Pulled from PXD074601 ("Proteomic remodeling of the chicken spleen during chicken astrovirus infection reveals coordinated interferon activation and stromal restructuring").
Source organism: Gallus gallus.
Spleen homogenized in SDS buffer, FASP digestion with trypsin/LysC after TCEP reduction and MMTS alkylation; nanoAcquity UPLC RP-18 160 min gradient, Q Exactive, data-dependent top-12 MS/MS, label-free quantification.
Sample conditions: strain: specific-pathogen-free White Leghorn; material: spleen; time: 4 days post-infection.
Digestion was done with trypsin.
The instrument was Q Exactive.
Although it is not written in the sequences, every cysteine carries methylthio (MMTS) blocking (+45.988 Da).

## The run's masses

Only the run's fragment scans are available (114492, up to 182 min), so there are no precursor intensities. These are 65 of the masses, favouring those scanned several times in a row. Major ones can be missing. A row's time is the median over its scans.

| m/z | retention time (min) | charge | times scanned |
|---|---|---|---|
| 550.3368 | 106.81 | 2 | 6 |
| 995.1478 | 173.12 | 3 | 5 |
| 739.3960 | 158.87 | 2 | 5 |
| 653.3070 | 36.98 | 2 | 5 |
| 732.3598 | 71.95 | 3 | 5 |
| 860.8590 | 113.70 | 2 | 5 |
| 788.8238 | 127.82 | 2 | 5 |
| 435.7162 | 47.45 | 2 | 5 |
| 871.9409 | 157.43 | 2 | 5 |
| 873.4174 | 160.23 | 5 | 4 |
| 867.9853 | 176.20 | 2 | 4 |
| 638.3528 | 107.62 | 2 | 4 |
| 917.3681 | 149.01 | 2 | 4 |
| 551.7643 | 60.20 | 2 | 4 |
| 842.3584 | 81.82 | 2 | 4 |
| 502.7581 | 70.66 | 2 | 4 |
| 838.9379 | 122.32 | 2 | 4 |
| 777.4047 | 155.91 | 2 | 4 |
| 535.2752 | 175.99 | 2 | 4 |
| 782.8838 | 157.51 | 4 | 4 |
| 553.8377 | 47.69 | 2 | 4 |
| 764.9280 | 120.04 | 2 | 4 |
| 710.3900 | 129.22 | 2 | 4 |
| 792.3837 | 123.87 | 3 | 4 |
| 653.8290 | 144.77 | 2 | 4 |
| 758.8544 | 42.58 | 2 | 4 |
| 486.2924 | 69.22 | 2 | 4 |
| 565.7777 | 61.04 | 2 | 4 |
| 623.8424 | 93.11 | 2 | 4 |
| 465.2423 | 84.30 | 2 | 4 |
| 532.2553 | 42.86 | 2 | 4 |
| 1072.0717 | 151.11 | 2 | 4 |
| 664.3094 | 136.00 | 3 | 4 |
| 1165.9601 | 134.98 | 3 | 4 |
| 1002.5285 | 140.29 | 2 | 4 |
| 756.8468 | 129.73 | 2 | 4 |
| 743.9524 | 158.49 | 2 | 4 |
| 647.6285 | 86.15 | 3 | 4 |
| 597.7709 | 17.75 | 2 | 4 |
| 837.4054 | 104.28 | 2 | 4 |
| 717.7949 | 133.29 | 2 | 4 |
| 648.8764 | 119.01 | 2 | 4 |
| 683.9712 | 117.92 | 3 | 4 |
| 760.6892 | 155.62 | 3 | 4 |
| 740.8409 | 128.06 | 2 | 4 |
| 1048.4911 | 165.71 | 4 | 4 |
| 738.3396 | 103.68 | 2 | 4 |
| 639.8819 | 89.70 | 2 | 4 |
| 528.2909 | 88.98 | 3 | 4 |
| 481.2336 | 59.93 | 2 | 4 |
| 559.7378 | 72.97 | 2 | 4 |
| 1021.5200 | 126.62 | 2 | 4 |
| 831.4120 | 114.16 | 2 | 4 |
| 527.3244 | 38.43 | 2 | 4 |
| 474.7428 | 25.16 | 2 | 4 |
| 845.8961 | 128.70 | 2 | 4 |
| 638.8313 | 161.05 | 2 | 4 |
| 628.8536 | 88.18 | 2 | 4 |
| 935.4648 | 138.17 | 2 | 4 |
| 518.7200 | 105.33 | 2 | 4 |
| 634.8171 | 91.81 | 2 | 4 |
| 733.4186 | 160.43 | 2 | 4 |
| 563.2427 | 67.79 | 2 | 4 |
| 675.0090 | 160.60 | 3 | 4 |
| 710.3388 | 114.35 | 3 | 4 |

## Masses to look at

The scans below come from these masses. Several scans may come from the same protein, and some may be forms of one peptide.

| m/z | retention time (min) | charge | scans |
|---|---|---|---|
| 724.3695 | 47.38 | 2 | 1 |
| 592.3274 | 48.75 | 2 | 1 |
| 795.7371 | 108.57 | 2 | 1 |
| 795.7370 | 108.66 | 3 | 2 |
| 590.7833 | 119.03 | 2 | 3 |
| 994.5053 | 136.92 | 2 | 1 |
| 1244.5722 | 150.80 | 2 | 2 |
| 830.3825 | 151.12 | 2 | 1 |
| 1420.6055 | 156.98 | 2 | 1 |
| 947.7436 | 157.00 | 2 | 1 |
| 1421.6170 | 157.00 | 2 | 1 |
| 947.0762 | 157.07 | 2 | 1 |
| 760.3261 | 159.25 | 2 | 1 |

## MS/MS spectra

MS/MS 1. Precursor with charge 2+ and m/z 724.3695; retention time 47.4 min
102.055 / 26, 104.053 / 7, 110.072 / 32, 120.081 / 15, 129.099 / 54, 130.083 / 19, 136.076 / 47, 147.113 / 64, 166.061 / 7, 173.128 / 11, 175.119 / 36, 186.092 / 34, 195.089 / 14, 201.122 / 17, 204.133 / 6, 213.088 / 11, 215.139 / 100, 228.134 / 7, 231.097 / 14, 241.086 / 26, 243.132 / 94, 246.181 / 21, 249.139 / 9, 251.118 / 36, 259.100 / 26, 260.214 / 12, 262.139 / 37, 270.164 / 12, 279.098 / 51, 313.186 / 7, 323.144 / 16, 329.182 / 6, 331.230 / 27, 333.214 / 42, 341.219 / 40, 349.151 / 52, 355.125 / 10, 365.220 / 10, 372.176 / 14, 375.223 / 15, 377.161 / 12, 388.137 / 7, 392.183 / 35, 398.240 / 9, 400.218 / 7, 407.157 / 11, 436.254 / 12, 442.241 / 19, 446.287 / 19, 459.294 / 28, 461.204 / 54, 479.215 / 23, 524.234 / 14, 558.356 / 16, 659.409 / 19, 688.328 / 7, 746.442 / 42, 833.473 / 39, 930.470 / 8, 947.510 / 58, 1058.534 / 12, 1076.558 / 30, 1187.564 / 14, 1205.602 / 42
Possible sequences: {"LEEENSSTVQALK": 0.99}
Protein: Guanine nucleotide-binding protein-like 3 (GNL3, F1NLK0)
Fragment annotation:
102.055 / 26 <Imm-E>, 104.053 / 7 <?>, 110.072 / 32 <?>, 120.081 / 15 <?>, 129.099 / 54 <?>, 130.083 / 19 <?>, 136.076 / 47 <?>, 147.113 / 64 <y1>, 166.061 / 7 <?>, 173.128 / 11 <?>, 175.119 / 36 <?>, 186.092 / 34 <?>, 195.089 / 14 <?>, 201.122 / 17 <?>, 204.133 / 6 <?>, 213.088 / 11 <?>, 215.139 / 100 <a2>, 228.134 / 7 <?>, 231.097 / 14 <?>, 241.086 / 26 <?>, 243.132 / 94 <b2>, 246.181 / 21 <?>, 249.139 / 9 <?>, 251.118 / 36 <?>, 259.100 / 26 <?>, 260.214 / 12 <?>, 262.139 / 37 <?>, 270.164 / 12 <?>, 279.098 / 51 <?>, 313.186 / 7 <internal QAL>, 323.144 / 16 <?>, 329.182 / 6 <internal TVQ>, 331.230 / 27 <y3>, 333.214 / 42 <?>, 341.219 / 40 <?>, 349.151 / 52 <?>, 355.125 / 10 <?>, 365.220 / 10 <?>, 372.176 / 14 <b3>, 375.223 / 15 <?>, 377.161 / 12 <?>, 388.137 / 7 <internal EEE>, 392.183 / 35 <?>, 398.240 / 9 <?>, 400.218 / 7 <internal TVQA>, 407.157 / 11 <?>, 436.254 / 12 <?>, 442.241 / 19 <?>, 446.287 / 19 <?>, 459.294 / 28 <y4>, 461.204 / 54 <?>, 479.215 / 23 <?>, 524.234 / 14 <?>, 558.356 / 16 <y5>, 659.409 / 19 <y6>, 688.328 / 7 <?>, 746.442 / 42 <y7>, 833.473 / 39 <y8>, 930.470 / 8 <?>, 947.510 / 58 <y9>, 1058.534 / 12 <y10-H2O>, 1076.558 / 30 <y10>, 1187.564 / 14 <?>, 1205.602 / 42 <y11>

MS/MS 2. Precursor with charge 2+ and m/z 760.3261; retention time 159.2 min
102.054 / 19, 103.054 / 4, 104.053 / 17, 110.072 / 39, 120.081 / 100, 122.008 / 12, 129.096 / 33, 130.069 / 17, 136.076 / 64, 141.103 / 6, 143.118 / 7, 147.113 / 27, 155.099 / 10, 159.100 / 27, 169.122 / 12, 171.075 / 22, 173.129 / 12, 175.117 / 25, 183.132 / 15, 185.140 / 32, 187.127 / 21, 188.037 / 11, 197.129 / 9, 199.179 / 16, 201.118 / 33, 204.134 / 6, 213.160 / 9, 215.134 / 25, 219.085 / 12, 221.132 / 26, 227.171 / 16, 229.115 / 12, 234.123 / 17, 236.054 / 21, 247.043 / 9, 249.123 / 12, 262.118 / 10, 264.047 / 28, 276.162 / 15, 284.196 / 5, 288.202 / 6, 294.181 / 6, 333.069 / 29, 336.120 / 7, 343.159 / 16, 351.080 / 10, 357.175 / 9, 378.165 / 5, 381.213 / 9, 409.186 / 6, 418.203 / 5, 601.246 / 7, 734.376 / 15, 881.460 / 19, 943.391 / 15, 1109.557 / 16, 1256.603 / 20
Possible sequences: {"NCSLIDNICAYAK": 0.99}
Protein: long-chain-fatty-acid--CoA ligase (ACSL4, A0A8V0YSN7)
Fragment annotation:
102.054 / 19 <?>, 103.054 / 4 <?>, 104.053 / 17 <?>, 110.072 / 39 <?>, 120.081 / 100 <?>, 122.008 / 12 <?>, 129.096 / 33 <?>, 130.069 / 17 <?>, 136.076 / 64 <Imm-Y>, 141.103 / 6 <?>, 143.118 / 7 <?>, 147.113 / 27 <y1>, 155.099 / 10 <?>, 159.100 / 27 <?>, 169.122 / 12 <?>, 171.075 / 22 <?>, 173.129 / 12 <?>, 175.117 / 25 <?>, 183.132 / 15 <?>, 185.140 / 32 <?>, 187.127 / 21 <?>, 188.037 / 11 <?>, 197.129 / 9 <?>, 199.179 / 16 <?>, 201.118 / 33 <?>, 204.134 / 6 <?>, 213.160 / 9 <?>, 215.134 / 25 <?>, 219.085 / 12 <?>, 221.132 / 26 <?>, 227.171 / 16 <?>, 229.115 / 12 <?>, 234.123 / 17 <?>, 236.054 / 21 <a2>, 247.043 / 9 <?>, 249.123 / 12 <?>, 262.118 / 10 <?>, 264.047 / 28 <b2>, 276.162 / 15 <?>, 284.196 / 5 <?>, 288.202 / 6 <?>, 294.181 / 6 <?>, 333.069 / 29 <b3-H2O>, 336.120 / 7 <?>, 343.159 / 16 <internal IDN>, 351.080 / 10 <b3>, 357.175 / 9 <?>, 378.165 / 5 <?>, 381.213 / 9 <y3>, 409.186 / 6 <?>, 418.203 / 5 <?>, 601.246 / 7 <y5>, 734.376 / 15 <?>, 881.460 / 19 <?>, 943.391 / 15 <?>, 1109.557 / 16 <?>, 1256.603 / 20 <y11>

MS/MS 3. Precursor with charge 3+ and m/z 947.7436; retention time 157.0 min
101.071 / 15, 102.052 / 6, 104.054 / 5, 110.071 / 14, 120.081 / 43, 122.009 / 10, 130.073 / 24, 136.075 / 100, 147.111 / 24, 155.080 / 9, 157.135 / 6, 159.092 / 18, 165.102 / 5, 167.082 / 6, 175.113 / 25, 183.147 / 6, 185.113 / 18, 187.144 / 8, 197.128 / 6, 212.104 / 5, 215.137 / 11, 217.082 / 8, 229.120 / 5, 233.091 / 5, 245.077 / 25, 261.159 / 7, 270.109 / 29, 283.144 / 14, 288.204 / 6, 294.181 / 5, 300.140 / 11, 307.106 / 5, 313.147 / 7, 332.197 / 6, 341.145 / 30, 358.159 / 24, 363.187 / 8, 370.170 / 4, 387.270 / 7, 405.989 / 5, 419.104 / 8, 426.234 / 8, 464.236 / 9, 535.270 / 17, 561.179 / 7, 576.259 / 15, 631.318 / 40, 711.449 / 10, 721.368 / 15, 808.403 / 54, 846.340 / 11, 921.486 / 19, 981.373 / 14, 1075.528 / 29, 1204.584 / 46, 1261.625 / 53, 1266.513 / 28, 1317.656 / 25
Possible sequences: {"LGYSPGQCEWVYCPGDAISSVATSEK via the M+2 peak": 0.90}
Protein: peptidylprolyl isomerase (PPWD1, F1NAJ2)
Fragment annotation:
101.071 / 15 <Imm-Q>, 102.052 / 6 <?>, 104.054 / 5 <?>, 110.071 / 14 <?>, 120.081 / 43 <?>, 122.009 / 10 <?>, 130.073 / 24 <?>, 136.075 / 100 <Imm-Y>, 147.111 / 24 <y1>, 155.080 / 9 <internal PG>, 157.135 / 6 <?>, 159.092 / 18 <Imm-W>, 165.102 / 5 <?>, 167.082 / 6 <?>, 175.113 / 25 <?>, 183.147 / 6 <?>, 185.113 / 18 <?>, 187.144 / 8 <?>, 197.128 / 6 <?>, 212.104 / 5 <?>, 215.137 / 11 <?>, 217.082 / 8 <internal SE>, 229.120 / 5 <?>, 233.091 / 5 <?>, 245.077 / 25 <?>, 261.159 / 7 <?>, 270.109 / 29 <internal PGD>, 283.144 / 14 <?>, 288.204 / 6 <?>, 294.181 / 5 <?>, 300.140 / 11 <?>, 307.106 / 5 <?>, 313.147 / 7 <?>, 332.197 / 6 <?>, 341.145 / 30 <internal PGDA>, 358.159 / 24 <?>, 363.187 / 8 <y3>, 370.170 / 4 <internal SPGQ>, 387.270 / 7 <?>, 405.989 / 5 <?>, 419.104 / 8 <internal CPGD>, 426.234 / 8 <?>, 464.236 / 9 <y4>, 535.270 / 17 <y5>, 561.179 / 7 <internal PGQCE>, 576.259 / 15 <?>, 631.318 / 40 <y13^2+>, 711.449 / 10 <?>, 721.368 / 15 <y7>, 808.403 / 54 <y8>, 846.340 / 11 <?>, 921.486 / 19 <y9>, 981.373 / 14 <b9>, 1075.528 / 29 <?>, 1204.584 / 46 <?>, 1261.625 / 53 <y13>, 1266.513 / 28 <b11>, 1317.656 / 25 <?>

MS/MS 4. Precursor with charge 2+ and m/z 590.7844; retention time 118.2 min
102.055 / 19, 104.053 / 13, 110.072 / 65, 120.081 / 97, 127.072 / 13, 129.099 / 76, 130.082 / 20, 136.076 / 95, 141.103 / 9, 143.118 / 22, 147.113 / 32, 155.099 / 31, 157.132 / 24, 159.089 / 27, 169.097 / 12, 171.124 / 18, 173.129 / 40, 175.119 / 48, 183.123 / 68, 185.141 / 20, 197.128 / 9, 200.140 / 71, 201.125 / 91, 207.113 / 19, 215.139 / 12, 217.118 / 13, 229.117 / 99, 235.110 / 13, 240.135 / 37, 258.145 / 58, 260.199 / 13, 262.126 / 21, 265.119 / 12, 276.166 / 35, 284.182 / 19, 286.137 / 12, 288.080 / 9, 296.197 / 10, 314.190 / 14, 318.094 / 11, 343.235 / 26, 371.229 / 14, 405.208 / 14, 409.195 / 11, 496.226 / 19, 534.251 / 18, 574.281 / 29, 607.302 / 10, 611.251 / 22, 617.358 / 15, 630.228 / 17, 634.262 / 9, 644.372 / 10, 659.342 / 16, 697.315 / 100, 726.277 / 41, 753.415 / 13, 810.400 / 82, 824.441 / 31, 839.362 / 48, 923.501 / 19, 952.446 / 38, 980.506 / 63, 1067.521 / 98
Possible sequences: {"IDLLDDSCIK": 0.99}
Protein: Ras-related protein Rab-23 (RAB23, A0A8V0XC33)
Fragment annotation:
102.055 / 19 <?>, 104.053 / 13 <?>, 110.072 / 65 <?>, 120.081 / 97 <?>, 127.072 / 13 <?>, 129.099 / 76 <?>, 130.082 / 20 <?>, 136.076 / 95 <?>, 141.103 / 9 <?>, 143.118 / 22 <?>, 147.113 / 32 <y1>, 155.099 / 31 <?>, 157.132 / 24 <?>, 159.089 / 27 <?>, 169.097 / 12 <?>, 171.124 / 18 <?>, 173.129 / 40 <?>, 175.119 / 48 <?>, 183.123 / 68 <?>, 185.141 / 20 <?>, 197.128 / 9 <?>, 200.140 / 71 <?>, 201.125 / 91 <a2>, 207.113 / 19 <?>, 215.139 / 12 <?>, 217.118 / 13 <?>, 229.117 / 99 <b2>, 235.110 / 13 <?>, 240.135 / 37 <?>, 258.145 / 58 <?>, 260.199 / 13 <y2>, 262.126 / 21 <?>, 265.119 / 12 <?>, 276.166 / 35 <?>, 284.182 / 19 <?>, 286.137 / 12 <?>, 288.080 / 9 <?>, 296.197 / 10 <?>, 314.190 / 14 <?>, 318.094 / 11 <internal DDS>, 343.235 / 26 <?>, 371.229 / 14 <?>, 405.208 / 14 <?>, 409.195 / 11 <y3>, 496.226 / 19 <y4>, 534.251 / 18 <?>, 574.281 / 29 <?>, 607.302 / 10 <?>, 611.251 / 22 <y5>, 617.358 / 15 <?>, 630.228 / 17 <?>, 634.262 / 9 <?>, 644.372 / 10 <?>, 659.342 / 16 <?>, 697.315 / 100 <?>, 726.277 / 41 <y6>, 753.415 / 13 <?>, 810.400 / 82 <?>, 824.441 / 31 <?>, 839.362 / 48 <y7>, 923.501 / 19 <?>, 952.446 / 38 <y8>, 980.506 / 63 <?>, 1067.521 / 98 <?>
Probably co-isolated: ISGLIYEETR (2+), giving y1 175.119, b3 258.145, y2 276.166, b4 371.229, y3 405.208, y4 534.251, y5 697.315, y6 810.400, y8 980.506

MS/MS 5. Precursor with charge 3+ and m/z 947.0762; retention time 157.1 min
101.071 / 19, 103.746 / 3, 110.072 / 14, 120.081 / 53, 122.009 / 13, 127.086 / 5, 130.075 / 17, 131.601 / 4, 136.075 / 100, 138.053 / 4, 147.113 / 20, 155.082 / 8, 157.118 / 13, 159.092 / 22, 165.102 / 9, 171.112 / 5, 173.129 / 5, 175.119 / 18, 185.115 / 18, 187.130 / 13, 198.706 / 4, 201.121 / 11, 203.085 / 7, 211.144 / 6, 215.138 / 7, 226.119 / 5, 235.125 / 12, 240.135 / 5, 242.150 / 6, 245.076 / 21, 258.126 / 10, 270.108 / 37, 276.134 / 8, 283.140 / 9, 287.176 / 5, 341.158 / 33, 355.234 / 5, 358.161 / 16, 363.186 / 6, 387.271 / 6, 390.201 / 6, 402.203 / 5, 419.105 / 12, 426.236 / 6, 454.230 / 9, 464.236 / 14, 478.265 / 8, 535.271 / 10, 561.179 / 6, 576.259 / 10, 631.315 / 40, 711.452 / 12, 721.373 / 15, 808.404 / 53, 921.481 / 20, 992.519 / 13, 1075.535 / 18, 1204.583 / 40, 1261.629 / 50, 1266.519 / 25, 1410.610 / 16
Possible sequences: {"LGYSPGQCEWVYCPGDAISSVATSEK": 0.90}
Protein: peptidylprolyl isomerase (PPWD1, F1NAJ2)
Fragment annotation:
101.071 / 19 <Imm-Q>, 103.746 / 3 <?>, 110.072 / 14 <?>, 120.081 / 53 <?>, 122.009 / 13 <?>, 127.086 / 5 <internal PG-CO>, 130.075 / 17 <?>, 131.601 / 4 <?>, 136.075 / 100 <Imm-Y>, 138.053 / 4 <?>, 147.113 / 20 <y1>, 155.082 / 8 <internal PG>, 157.118 / 13 <?>, 159.092 / 22 <Imm-W>, 165.102 / 9 <?>, 171.112 / 5 <b2>, 173.129 / 5 <internal IS-CO>, 175.119 / 18 <?>, 185.115 / 18 <?>, 187.130 / 13 <?>, 198.706 / 4 <?>, 201.121 / 11 <internal IS>, 203.085 / 7 <?>, 211.144 / 6 <?>, 215.138 / 7 <?>, 226.119 / 5 <?>, 235.125 / 12 <?>, 240.135 / 5 <?>, 242.150 / 6 <?>, 245.076 / 21 <?>, 258.126 / 10 <?>, 270.108 / 37 <internal PGD>, 276.134 / 8 <?>, 283.140 / 9 <internal PGQ>, 287.176 / 5 <?>, 341.158 / 33 <?>, 355.234 / 5 <?>, 358.161 / 16 <?>, 363.186 / 6 <y3>, 387.271 / 6 <?>, 390.201 / 6 <?>, 402.203 / 5 <?>, 419.105 / 12 <internal CPGD>, 426.236 / 6 <?>, 454.230 / 9 <internal PGDAI>, 464.236 / 14 <y4>, 478.265 / 8 <?>, 535.271 / 10 <y5>, 561.179 / 6 <internal PGQCE>, 576.259 / 10 <?>, 631.315 / 40 <y13^2+>, 711.452 / 12 <?>, 721.373 / 15 <y7>, 808.404 / 53 <y8>, 921.481 / 20 <y9>, 992.519 / 13 <y10>, 1075.535 / 18 <?>, 1204.583 / 40 <?>, 1261.629 / 50 <y13>, 1266.519 / 25 <b11>, 1410.610 / 16 <y14>

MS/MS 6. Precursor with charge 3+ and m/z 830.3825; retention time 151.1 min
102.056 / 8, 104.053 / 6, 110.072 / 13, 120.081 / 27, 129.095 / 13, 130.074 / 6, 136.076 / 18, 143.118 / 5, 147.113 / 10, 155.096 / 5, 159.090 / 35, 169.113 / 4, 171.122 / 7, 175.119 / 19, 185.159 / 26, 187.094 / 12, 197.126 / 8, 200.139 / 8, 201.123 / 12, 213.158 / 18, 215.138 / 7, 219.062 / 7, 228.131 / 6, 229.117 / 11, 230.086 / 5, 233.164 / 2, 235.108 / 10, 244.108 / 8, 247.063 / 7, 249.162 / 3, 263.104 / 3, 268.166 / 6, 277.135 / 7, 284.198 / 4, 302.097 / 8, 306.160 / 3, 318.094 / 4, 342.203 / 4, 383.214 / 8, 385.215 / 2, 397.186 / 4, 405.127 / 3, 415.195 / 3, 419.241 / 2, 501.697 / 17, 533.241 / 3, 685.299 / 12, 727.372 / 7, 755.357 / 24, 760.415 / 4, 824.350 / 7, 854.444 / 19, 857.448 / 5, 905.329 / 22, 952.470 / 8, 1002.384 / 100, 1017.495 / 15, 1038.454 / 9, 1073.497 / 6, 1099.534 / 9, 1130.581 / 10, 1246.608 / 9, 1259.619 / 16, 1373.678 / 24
Possible sequences: {"VLEFEHVYLENLPCASMYER via the M+1 peak": 0.99}
Protein: peptidylprolyl isomerase (PPWD1, F1NAJ2)
Fragment annotation:
102.056 / 8 <Imm-E>, 104.053 / 6 <Imm-M>, 110.072 / 13 <Imm-H>, 120.081 / 27 <Imm-F>, 129.095 / 13 <?>, 130.074 / 6 <?>, 136.076 / 18 <Imm-Y>, 143.118 / 5 <?>, 147.113 / 10 <?>, 155.096 / 5 <?>, 159.090 / 35 <?>, 169.113 / 4 <?>, 171.122 / 7 <?>, 175.119 / 19 <y1>, 185.159 / 26 <?>, 187.094 / 12 <?>, 197.126 / 8 <?>, 200.139 / 8 <?>, 201.123 / 12 <?>, 213.158 / 18 <b2>, 215.138 / 7 <?>, 219.062 / 7 <?>, 228.131 / 6 <?>, 229.117 / 11 <?>, 230.086 / 5 <?>, 233.164 / 2 <?>, 235.108 / 10 <?>, 244.108 / 8 <?>, 247.063 / 7 <?>, 249.162 / 3 <?>, 263.104 / 3 <?>, 268.166 / 6 <?>, 277.135 / 7 <?>, 284.198 / 4 <?>, 302.097 / 8 <?>, 306.160 / 3 <?>, 318.094 / 4 <internal PCA>, 342.203 / 4 <b3>, 383.214 / 8 <?>, 385.215 / 2 <?>, 397.186 / 4 <?>, 405.127 / 3 <internal PCAS>, 415.195 / 3 <?>, 419.241 / 2 <?>, 501.697 / 17 <y8^2+>, 533.241 / 3 <?>, 685.299 / 12 <y5>, 727.372 / 7 <?>, 755.357 / 24 <?>, 760.415 / 4 <?>, 824.350 / 7 <?>, 854.444 / 19 <b7>, 857.448 / 5 <?>, 905.329 / 22 <y7>, 952.470 / 8 <?>, 1002.384 / 100 <y8>, 1017.495 / 15 <b8>, 1038.454 / 9 <?>, 1073.497 / 6 <?>, 1099.534 / 9 <?>, 1130.581 / 10 <b9>, 1246.608 / 9 <?>, 1259.619 / 16 <b10>, 1373.678 / 24 <b11>

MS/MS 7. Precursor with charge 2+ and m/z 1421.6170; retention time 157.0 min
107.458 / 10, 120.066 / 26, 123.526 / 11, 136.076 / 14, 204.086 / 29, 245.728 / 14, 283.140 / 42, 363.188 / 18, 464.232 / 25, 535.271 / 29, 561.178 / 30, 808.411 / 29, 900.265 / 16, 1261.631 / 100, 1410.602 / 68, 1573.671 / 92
Possible sequences: {"LGYSPGQCEWVYCPGDAISSVATSEK via the M+3 peak": 0.90}
Protein: peptidylprolyl isomerase (PPWD1, F1NAJ2)
Fragment annotation:
107.458 / 10 <?>, 120.066 / 26 <?>, 123.526 / 11 <?>, 136.076 / 14 <Imm-Y>, 204.086 / 29 <?>, 245.728 / 14 <?>, 283.140 / 42 <internal PGQ>, 363.188 / 18 <y3>, 464.232 / 25 <y4>, 535.271 / 29 <y5>, 561.178 / 30 <internal PGQCE>, 808.411 / 29 <y8>, 900.265 / 16 <?>, 1261.631 / 100 <y13>, 1410.602 / 68 <y14>, 1573.671 / 92 <y15>

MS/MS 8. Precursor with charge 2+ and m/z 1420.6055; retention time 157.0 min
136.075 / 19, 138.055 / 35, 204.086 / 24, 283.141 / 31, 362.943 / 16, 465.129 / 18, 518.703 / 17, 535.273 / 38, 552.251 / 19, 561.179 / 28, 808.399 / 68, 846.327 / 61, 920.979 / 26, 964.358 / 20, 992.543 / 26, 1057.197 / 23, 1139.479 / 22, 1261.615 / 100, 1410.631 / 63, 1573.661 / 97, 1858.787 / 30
Possible sequences: {"LGYSPGQCEWVYCPGDAISSVATSEK via the M+1 peak": 0.55, "another sequence or form": 0.45}
Protein: peptidylprolyl isomerase (PPWD1, F1NAJ2), if the peptide is right
Fragment annotation:
136.075 / 19 <Imm-Y>, 138.055 / 35 <?>, 204.086 / 24 <?>, 283.141 / 31 <internal PGQ>, 362.943 / 16 <?>, 465.129 / 18 <?>, 518.703 / 17 <?>, 535.273 / 38 <y5>, 552.251 / 19 <?>, 561.179 / 28 <internal PGQCE>, 808.399 / 68 <y8>, 846.327 / 61 <?>, 920.979 / 26 <?>, 964.358 / 20 <b9-NH3>, 992.543 / 26 <y10>, 1057.197 / 23 <?>, 1139.479 / 22 <?>, 1261.615 / 100 <y13>, 1410.631 / 63 <y14>, 1573.661 / 97 <y15>, 1858.787 / 30 <?>

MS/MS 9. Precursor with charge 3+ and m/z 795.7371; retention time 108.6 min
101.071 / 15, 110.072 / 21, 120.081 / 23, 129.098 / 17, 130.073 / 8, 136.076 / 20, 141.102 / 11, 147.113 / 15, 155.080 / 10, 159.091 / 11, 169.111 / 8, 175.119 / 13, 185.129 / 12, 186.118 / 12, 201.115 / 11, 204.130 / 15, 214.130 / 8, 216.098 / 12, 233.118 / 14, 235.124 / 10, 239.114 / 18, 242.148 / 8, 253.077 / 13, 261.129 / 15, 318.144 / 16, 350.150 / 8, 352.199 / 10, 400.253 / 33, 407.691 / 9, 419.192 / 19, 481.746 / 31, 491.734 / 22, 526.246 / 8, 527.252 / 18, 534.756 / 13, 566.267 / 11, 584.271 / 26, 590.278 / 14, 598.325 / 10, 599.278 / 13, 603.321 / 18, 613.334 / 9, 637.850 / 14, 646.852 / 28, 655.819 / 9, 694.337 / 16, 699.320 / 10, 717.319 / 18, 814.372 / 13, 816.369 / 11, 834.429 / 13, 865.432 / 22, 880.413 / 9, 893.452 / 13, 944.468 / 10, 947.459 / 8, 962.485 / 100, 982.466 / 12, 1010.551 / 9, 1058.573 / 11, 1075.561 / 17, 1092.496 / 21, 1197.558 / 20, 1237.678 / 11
Possible sequences: {"ISYHSEPPASQILPPYLTEDK": 0.90}
Protein: Guanine nucleotide-binding protein-like 3 (GNL3, F1NLK0)
Fragment annotation:
101.071 / 15 <Imm-Q>, 110.072 / 21 <Imm-H>, 120.081 / 23 <?>, 129.098 / 17 <?>, 130.073 / 8 <?>, 136.076 / 20 <Imm-Y>, 141.102 / 11 <?>, 147.113 / 15 <y1>, 155.080 / 10 <?>, 159.091 / 11 <?>, 169.111 / 8 <?>, 175.119 / 13 <?>, 185.129 / 12 <?>, 186.118 / 12 <?>, 201.115 / 11 <?>, 204.130 / 15 <?>, 214.130 / 8 <?>, 216.098 / 12 <?>, 233.118 / 14 <?>, 235.124 / 10 <?>, 239.114 / 18 <?>, 242.148 / 8 <?>, 253.077 / 13 <?>, 261.129 / 15 <?>, 318.144 / 16 <?>, 350.150 / 8 <?>, 352.199 / 10 <?>, 400.253 / 33 <?>, 407.691 / 9 <b7^2+>, 419.192 / 19 <?>, 481.746 / 31 <y8^2+>, 491.734 / 22 <b9^2+>, 526.246 / 8 <b10-H2O^2+>, 527.252 / 18 <?>, 534.756 / 13 <?>, 566.267 / 11 <?>, 584.271 / 26 <?>, 590.278 / 14 <b11-H2O^2+>, 598.325 / 10 <?>, 599.278 / 13 <b11^2+>, 603.321 / 18 <?>, 613.334 / 9 <?>, 637.850 / 14 <?>, 646.852 / 28 <?>, 655.819 / 9 <b12^2+>, 694.337 / 16 <?>, 699.320 / 10 <b6-H2O>, 717.319 / 18 <b6>, 814.372 / 13 <b7>, 816.369 / 11 <?>, 834.429 / 13 <?>, 865.432 / 22 <y7>, 880.413 / 9 <?>, 893.452 / 13 <?>, 944.468 / 10 <y8-H2O>, 947.459 / 8 <?>, 962.485 / 100 <y8>, 982.466 / 12 <b9>, 1010.551 / 9 <?>, 1058.573 / 11 <?>, 1075.561 / 17 <y9>, 1092.496 / 21 <?>, 1197.558 / 20 <b11>, 1237.678 / 11 <?>

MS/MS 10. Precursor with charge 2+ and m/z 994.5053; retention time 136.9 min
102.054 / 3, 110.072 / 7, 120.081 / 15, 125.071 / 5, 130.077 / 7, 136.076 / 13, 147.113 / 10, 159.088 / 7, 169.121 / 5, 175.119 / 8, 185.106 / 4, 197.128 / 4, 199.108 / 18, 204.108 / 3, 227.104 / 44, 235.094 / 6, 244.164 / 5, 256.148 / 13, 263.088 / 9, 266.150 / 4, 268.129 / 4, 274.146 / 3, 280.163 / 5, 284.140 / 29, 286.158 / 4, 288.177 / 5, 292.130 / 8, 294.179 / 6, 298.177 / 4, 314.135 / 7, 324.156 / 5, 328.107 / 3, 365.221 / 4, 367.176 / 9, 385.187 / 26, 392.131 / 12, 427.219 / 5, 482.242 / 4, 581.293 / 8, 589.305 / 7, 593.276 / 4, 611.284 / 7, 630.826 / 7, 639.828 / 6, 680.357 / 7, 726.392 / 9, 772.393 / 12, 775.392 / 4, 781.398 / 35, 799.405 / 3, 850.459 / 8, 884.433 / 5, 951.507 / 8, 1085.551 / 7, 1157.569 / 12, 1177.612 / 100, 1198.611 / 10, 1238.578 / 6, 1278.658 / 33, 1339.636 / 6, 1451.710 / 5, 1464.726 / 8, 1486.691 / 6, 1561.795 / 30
Possible sequences: {"LSPEPWTPETGLVTDAFK": 0.99}
Protein: long-chain-fatty-acid--CoA ligase (ACSL4, A0A8V0YSN7)
Fragment annotation:
102.054 / 3 <Imm-E>, 110.072 / 7 <?>, 120.081 / 15 <Imm-F>, 125.071 / 5 <?>, 130.077 / 7 <?>, 136.076 / 13 <?>, 147.113 / 10 <y1>, 159.088 / 7 <?>, 169.121 / 5 <?>, 175.119 / 8 <?>, 185.106 / 4 <?>, 197.128 / 4 <?>, 199.108 / 18 <internal TP>, 204.108 / 3 <?>, 227.104 / 44 <internal PE>, 235.094 / 6 <?>, 244.164 / 5 <?>, 256.148 / 13 <?>, 263.088 / 9 <?>, 266.150 / 4 <?>, 268.129 / 4 <?>, 274.146 / 3 <?>, 280.163 / 5 <b3-H2O>, 284.140 / 29 <internal PW>, 286.158 / 4 <?>, 288.177 / 5 <?>, 292.130 / 8 <?>, 294.179 / 6 <y2>, 298.177 / 4 <b3>, 314.135 / 7 <internal SPE>, 324.156 / 5 <internal PEP>, 328.107 / 3 <?>, 365.221 / 4 <y3>, 367.176 / 9 <internal PWT-H2O>, 385.187 / 26 <internal PWT>, 392.131 / 12 <?>, 427.219 / 5 <b4>, 482.242 / 4 <internal PWTP>, 581.293 / 8 <y5>, 589.305 / 7 <y11^2+>, 593.276 / 4 <?>, 611.284 / 7 <internal PEPWT>, 630.826 / 7 <y12-H2O^2+>, 639.828 / 6 <y12^2+>, 680.357 / 7 <y6>, 726.392 / 9 <?>, 772.393 / 12 <y14-H2O^2+>, 775.392 / 4 <?>, 781.398 / 35 <y14^2+>, 799.405 / 3 <?>, 850.459 / 8 <y8>, 884.433 / 5 <?>, 951.507 / 8 <y9>, 1085.551 / 7 <?>, 1157.569 / 12 <?>, 1177.612 / 100 <y11>, 1198.611 / 10 <?>, 1238.578 / 6 <?>, 1278.658 / 33 <y12>, 1339.636 / 6 <?>, 1451.710 / 5 <?>, 1464.726 / 8 <y13>, 1486.691 / 6 <?>, 1561.795 / 30 <y14>

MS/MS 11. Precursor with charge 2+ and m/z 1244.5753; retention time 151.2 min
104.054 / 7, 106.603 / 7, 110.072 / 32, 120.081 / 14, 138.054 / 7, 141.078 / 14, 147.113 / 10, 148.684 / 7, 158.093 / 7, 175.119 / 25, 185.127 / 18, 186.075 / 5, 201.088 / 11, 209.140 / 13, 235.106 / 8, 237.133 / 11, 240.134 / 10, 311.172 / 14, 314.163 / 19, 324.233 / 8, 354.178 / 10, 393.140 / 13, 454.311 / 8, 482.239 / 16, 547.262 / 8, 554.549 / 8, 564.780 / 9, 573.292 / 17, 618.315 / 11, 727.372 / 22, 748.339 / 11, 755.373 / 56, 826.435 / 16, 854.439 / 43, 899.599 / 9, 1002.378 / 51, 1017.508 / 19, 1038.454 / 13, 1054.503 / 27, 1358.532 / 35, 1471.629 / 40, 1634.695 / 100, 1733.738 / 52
Possible sequences: {"VLEFEHVYLENLPCASMYER": 0.90}
Protein: peptidylprolyl isomerase (PPWD1, F1NAJ2)
Fragment annotation:
104.054 / 7 <Imm-M>, 106.603 / 7 <?>, 110.072 / 32 <Imm-H>, 120.081 / 14 <Imm-F>, 138.054 / 7 <?>, 141.078 / 14 <?>, 147.113 / 10 <?>, 148.684 / 7 <?>, 158.093 / 7 <y1-NH3>, 175.119 / 25 <y1>, 185.127 / 18 <?>, 186.075 / 5 <?>, 201.088 / 11 <?>, 209.140 / 13 <internal HV-CO>, 235.106 / 8 <?>, 237.133 / 11 <internal HV>, 240.134 / 10 <?>, 311.172 / 14 <?>, 314.163 / 19 <?>, 324.233 / 8 <?>, 354.178 / 10 <?>, 393.140 / 13 <?>, 454.311 / 8 <?>, 482.239 / 16 <?>, 547.262 / 8 <?>, 554.549 / 8 <?>, 564.780 / 9 <?>, 573.292 / 17 <?>, 618.315 / 11 <b5>, 727.372 / 22 <a6>, 748.339 / 11 <?>, 755.373 / 56 <b6>, 826.435 / 16 <?>, 854.439 / 43 <b7>, 899.599 / 9 <?>, 1002.378 / 51 <y8>, 1017.508 / 19 <b8>, 1038.454 / 13 <?>, 1054.503 / 27 <?>, 1358.532 / 35 <y11>, 1471.629 / 40 <y12>, 1634.695 / 100 <y13>, 1733.738 / 52 <y14>

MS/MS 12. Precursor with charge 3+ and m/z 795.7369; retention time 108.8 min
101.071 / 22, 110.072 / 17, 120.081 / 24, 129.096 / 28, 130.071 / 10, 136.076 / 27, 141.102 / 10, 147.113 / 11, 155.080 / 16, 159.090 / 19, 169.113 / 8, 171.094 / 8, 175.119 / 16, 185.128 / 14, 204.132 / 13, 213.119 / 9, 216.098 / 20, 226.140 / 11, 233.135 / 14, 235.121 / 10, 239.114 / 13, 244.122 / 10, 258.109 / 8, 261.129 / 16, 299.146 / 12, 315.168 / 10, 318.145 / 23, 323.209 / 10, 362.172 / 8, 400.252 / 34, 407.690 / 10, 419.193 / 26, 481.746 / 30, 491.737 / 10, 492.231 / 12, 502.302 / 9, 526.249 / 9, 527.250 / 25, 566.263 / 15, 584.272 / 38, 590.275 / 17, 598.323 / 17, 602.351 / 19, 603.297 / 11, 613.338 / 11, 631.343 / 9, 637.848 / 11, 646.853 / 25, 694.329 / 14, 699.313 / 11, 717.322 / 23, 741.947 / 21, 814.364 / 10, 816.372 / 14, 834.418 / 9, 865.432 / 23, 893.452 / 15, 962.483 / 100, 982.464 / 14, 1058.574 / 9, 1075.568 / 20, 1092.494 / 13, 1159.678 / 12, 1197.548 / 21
The same precursor as scan 9 and at about the same time. Shared peaks include scan 9's b9, b9^2+, b11, y1, y7, y8, y8^2+ and y9.
Possible sequences: {"ISYHSEPPASQILPPYLTEDK": 0.90}
Protein: Guanine nucleotide-binding protein-like 3 (GNL3, F1NLK0)
Fragment annotation:
101.071 / 22 <Imm-Q>, 110.072 / 17 <Imm-H>, 120.081 / 24 <?>, 129.096 / 28 <?>, 130.071 / 10 <?>, 136.076 / 27 <Imm-Y>, 141.102 / 10 <?>, 147.113 / 11 <y1>, 155.080 / 16 <?>, 159.090 / 19 <?>, 169.113 / 8 <?>, 171.094 / 8 <?>, 175.119 / 16 <?>, 185.128 / 14 <?>, 204.132 / 13 <?>, 213.119 / 9 <?>, 216.098 / 20 <?>, 226.140 / 11 <?>, 233.135 / 14 <?>, 235.121 / 10 <?>, 239.114 / 13 <?>, 244.122 / 10 <?>, 258.109 / 8 <?>, 261.129 / 16 <?>, 299.146 / 12 <?>, 315.168 / 10 <?>, 318.145 / 23 <?>, 323.209 / 10 <?>, 362.172 / 8 <?>, 400.252 / 34 <?>, 407.690 / 10 <b7^2+>, 419.193 / 26 <?>, 481.746 / 30 <y8^2+>, 491.737 / 10 <b9^2+>, 492.231 / 12 <y4>, 502.302 / 9 <?>, 526.249 / 9 <b10-H2O^2+>, 527.250 / 25 <?>, 566.263 / 15 <?>, 584.272 / 38 <?>, 590.275 / 17 <b11-H2O^2+>, 598.323 / 17 <?>, 602.351 / 19 <?>, 603.297 / 11 <?>, 613.338 / 11 <?>, 631.343 / 9 <?>, 637.848 / 11 <?>, 646.853 / 25 <?>, 694.329 / 14 <?>, 699.313 / 11 <b6-H2O>, 717.322 / 23 <b6>, 741.947 / 21 <?>, 814.364 / 10 <?>, 816.372 / 14 <?>, 834.418 / 9 <?>, 865.432 / 23 <y7>, 893.452 / 15 <?>, 962.483 / 100 <y8>, 982.464 / 14 <b9>, 1058.574 / 9 <?>, 1075.568 / 20 <y9>, 1092.494 / 13 <?>, 1159.678 / 12 <?>, 1197.548 / 21 <b11>

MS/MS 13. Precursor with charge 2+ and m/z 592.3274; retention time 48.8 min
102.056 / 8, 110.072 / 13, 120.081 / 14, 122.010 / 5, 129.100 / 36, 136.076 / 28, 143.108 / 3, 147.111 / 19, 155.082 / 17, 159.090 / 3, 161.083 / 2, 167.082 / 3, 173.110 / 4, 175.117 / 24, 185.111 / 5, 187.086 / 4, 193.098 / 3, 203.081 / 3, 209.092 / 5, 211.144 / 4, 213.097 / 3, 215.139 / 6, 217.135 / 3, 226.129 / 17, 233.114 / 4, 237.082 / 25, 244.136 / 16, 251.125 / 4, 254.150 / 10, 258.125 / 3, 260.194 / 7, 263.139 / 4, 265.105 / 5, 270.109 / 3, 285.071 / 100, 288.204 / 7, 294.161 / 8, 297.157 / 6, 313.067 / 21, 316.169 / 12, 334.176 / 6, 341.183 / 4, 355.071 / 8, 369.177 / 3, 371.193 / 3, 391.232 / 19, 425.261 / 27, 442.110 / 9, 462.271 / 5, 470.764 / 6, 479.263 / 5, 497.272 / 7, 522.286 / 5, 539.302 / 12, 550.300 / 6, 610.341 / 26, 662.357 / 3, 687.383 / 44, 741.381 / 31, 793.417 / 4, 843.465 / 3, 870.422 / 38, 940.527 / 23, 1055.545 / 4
Possible sequences: {"KDPGVPGAAPFK": 0.99}
Protein: Guanine nucleotide-binding protein-like 3 (GNL3, F1NLK0)
Fragment annotation:
102.056 / 8 <?>, 110.072 / 13 <?>, 120.081 / 14 <Imm-F>, 122.010 / 5 <?>, 129.100 / 36 <y1-H2O>, 136.076 / 28 <?>, 143.108 / 3 <?>, 147.111 / 19 <y1>, 155.082 / 17 <?>, 159.090 / 3 <?>, 161.083 / 2 <?>, 167.082 / 3 <?>, 173.110 / 4 <?>, 175.117 / 24 <?>, 185.111 / 5 <?>, 187.086 / 4 <?>, 193.098 / 3 <?>, 203.081 / 3 <?>, 209.092 / 5 <?>, 211.144 / 4 <?>, 213.097 / 3 <?>, 215.139 / 6 <?>, 217.135 / 3 <?>, 226.129 / 17 <?>, 233.114 / 4 <?>, 237.082 / 25 <?>, 244.136 / 16 <?>, 251.125 / 4 <?>, 254.150 / 10 <internal PGV>, 258.125 / 3 <?>, 260.194 / 7 <?>, 263.139 / 4 <?>, 265.105 / 5 <?>, 270.109 / 3 <internal DPG>, 285.071 / 100 <?>, 288.204 / 7 <?>, 294.161 / 8 <?>, 297.157 / 6 <internal PGAA>, 313.067 / 21 <?>, 316.169 / 12 <?>, 334.176 / 6 <?>, 341.183 / 4 <b3>, 355.071 / 8 <?>, 369.177 / 3 <internal DPGV>, 371.193 / 3 <?>, 391.232 / 19 <y3>, 425.261 / 27 <?>, 442.110 / 9 <?>, 462.271 / 5 <y4>, 470.764 / 6 <y10^2+>, 479.263 / 5 <b5-H2O>, 497.272 / 7 <b5>, 522.286 / 5 <?>, 539.302 / 12 <?>, 550.300 / 6 <?>, 610.341 / 26 <?>, 662.357 / 3 <?>, 687.383 / 44 <y7>, 741.381 / 31 <?>, 793.417 / 4 <b9>, 843.465 / 3 <y9>, 870.422 / 38 <?>, 940.527 / 23 <y10>, 1055.545 / 4 <y11>

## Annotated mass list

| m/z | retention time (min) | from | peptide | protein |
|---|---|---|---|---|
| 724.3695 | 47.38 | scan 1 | LEEENSSTVQALK | GNL3 |
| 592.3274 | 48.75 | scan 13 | KDPGVPGAAPFK | GNL3 |
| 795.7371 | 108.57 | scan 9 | ISYHSEPPASQILPPYLTEDK | GNL3 |
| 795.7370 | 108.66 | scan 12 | ISYHSEPPASQILPPYLTEDK | GNL3 |
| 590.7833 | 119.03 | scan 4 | IDLLDDSCIK | RAB23 |
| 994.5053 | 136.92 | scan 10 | LSPEPWTPETGLVTDAFK | ACSL4 |
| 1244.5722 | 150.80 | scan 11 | VLEFEHVYLENLPCASMYER | PPWD1 |
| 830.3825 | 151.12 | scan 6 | VLEFEHVYLENLPCASMYER via the M+1 peak | PPWD1 |
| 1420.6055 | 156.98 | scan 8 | LGYSPGQCEWVYCPGDAISSVATSEK via the M+1 peak (uncertain) | PPWD1, if the peptide is right |
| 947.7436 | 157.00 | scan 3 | LGYSPGQCEWVYCPGDAISSVATSEK via the M+2 peak | PPWD1 |
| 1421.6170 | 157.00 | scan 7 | LGYSPGQCEWVYCPGDAISSVATSEK via the M+3 peak | PPWD1 |
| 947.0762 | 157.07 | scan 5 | LGYSPGQCEWVYCPGDAISSVATSEK | PPWD1 |
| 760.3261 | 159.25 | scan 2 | NCSLIDNICAYAK | ACSL4 |

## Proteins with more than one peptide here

- Scans 1, 9, 12 and 13: 3 peptides of Guanine nucleotide-binding protein-like 3 (GNL3, F1NLK0). These scans cover residues 46-57, 403-423 and 436-448 of its 568 residues.
- Scans 2 and 10: 2 peptides of long-chain-fatty-acid--CoA ligase (ACSL4, A0A8V0YSN7). These scans cover residues 594-606 and 673-690 of its 711 residues.
- Scans 3, 5, 6, 7 and 11: 2 peptides of peptidylprolyl isomerase (PPWD1, F1NAJ2). These scans cover residues 45-64 and 152-177 of its 625 residues. Scan 8 may belong here too.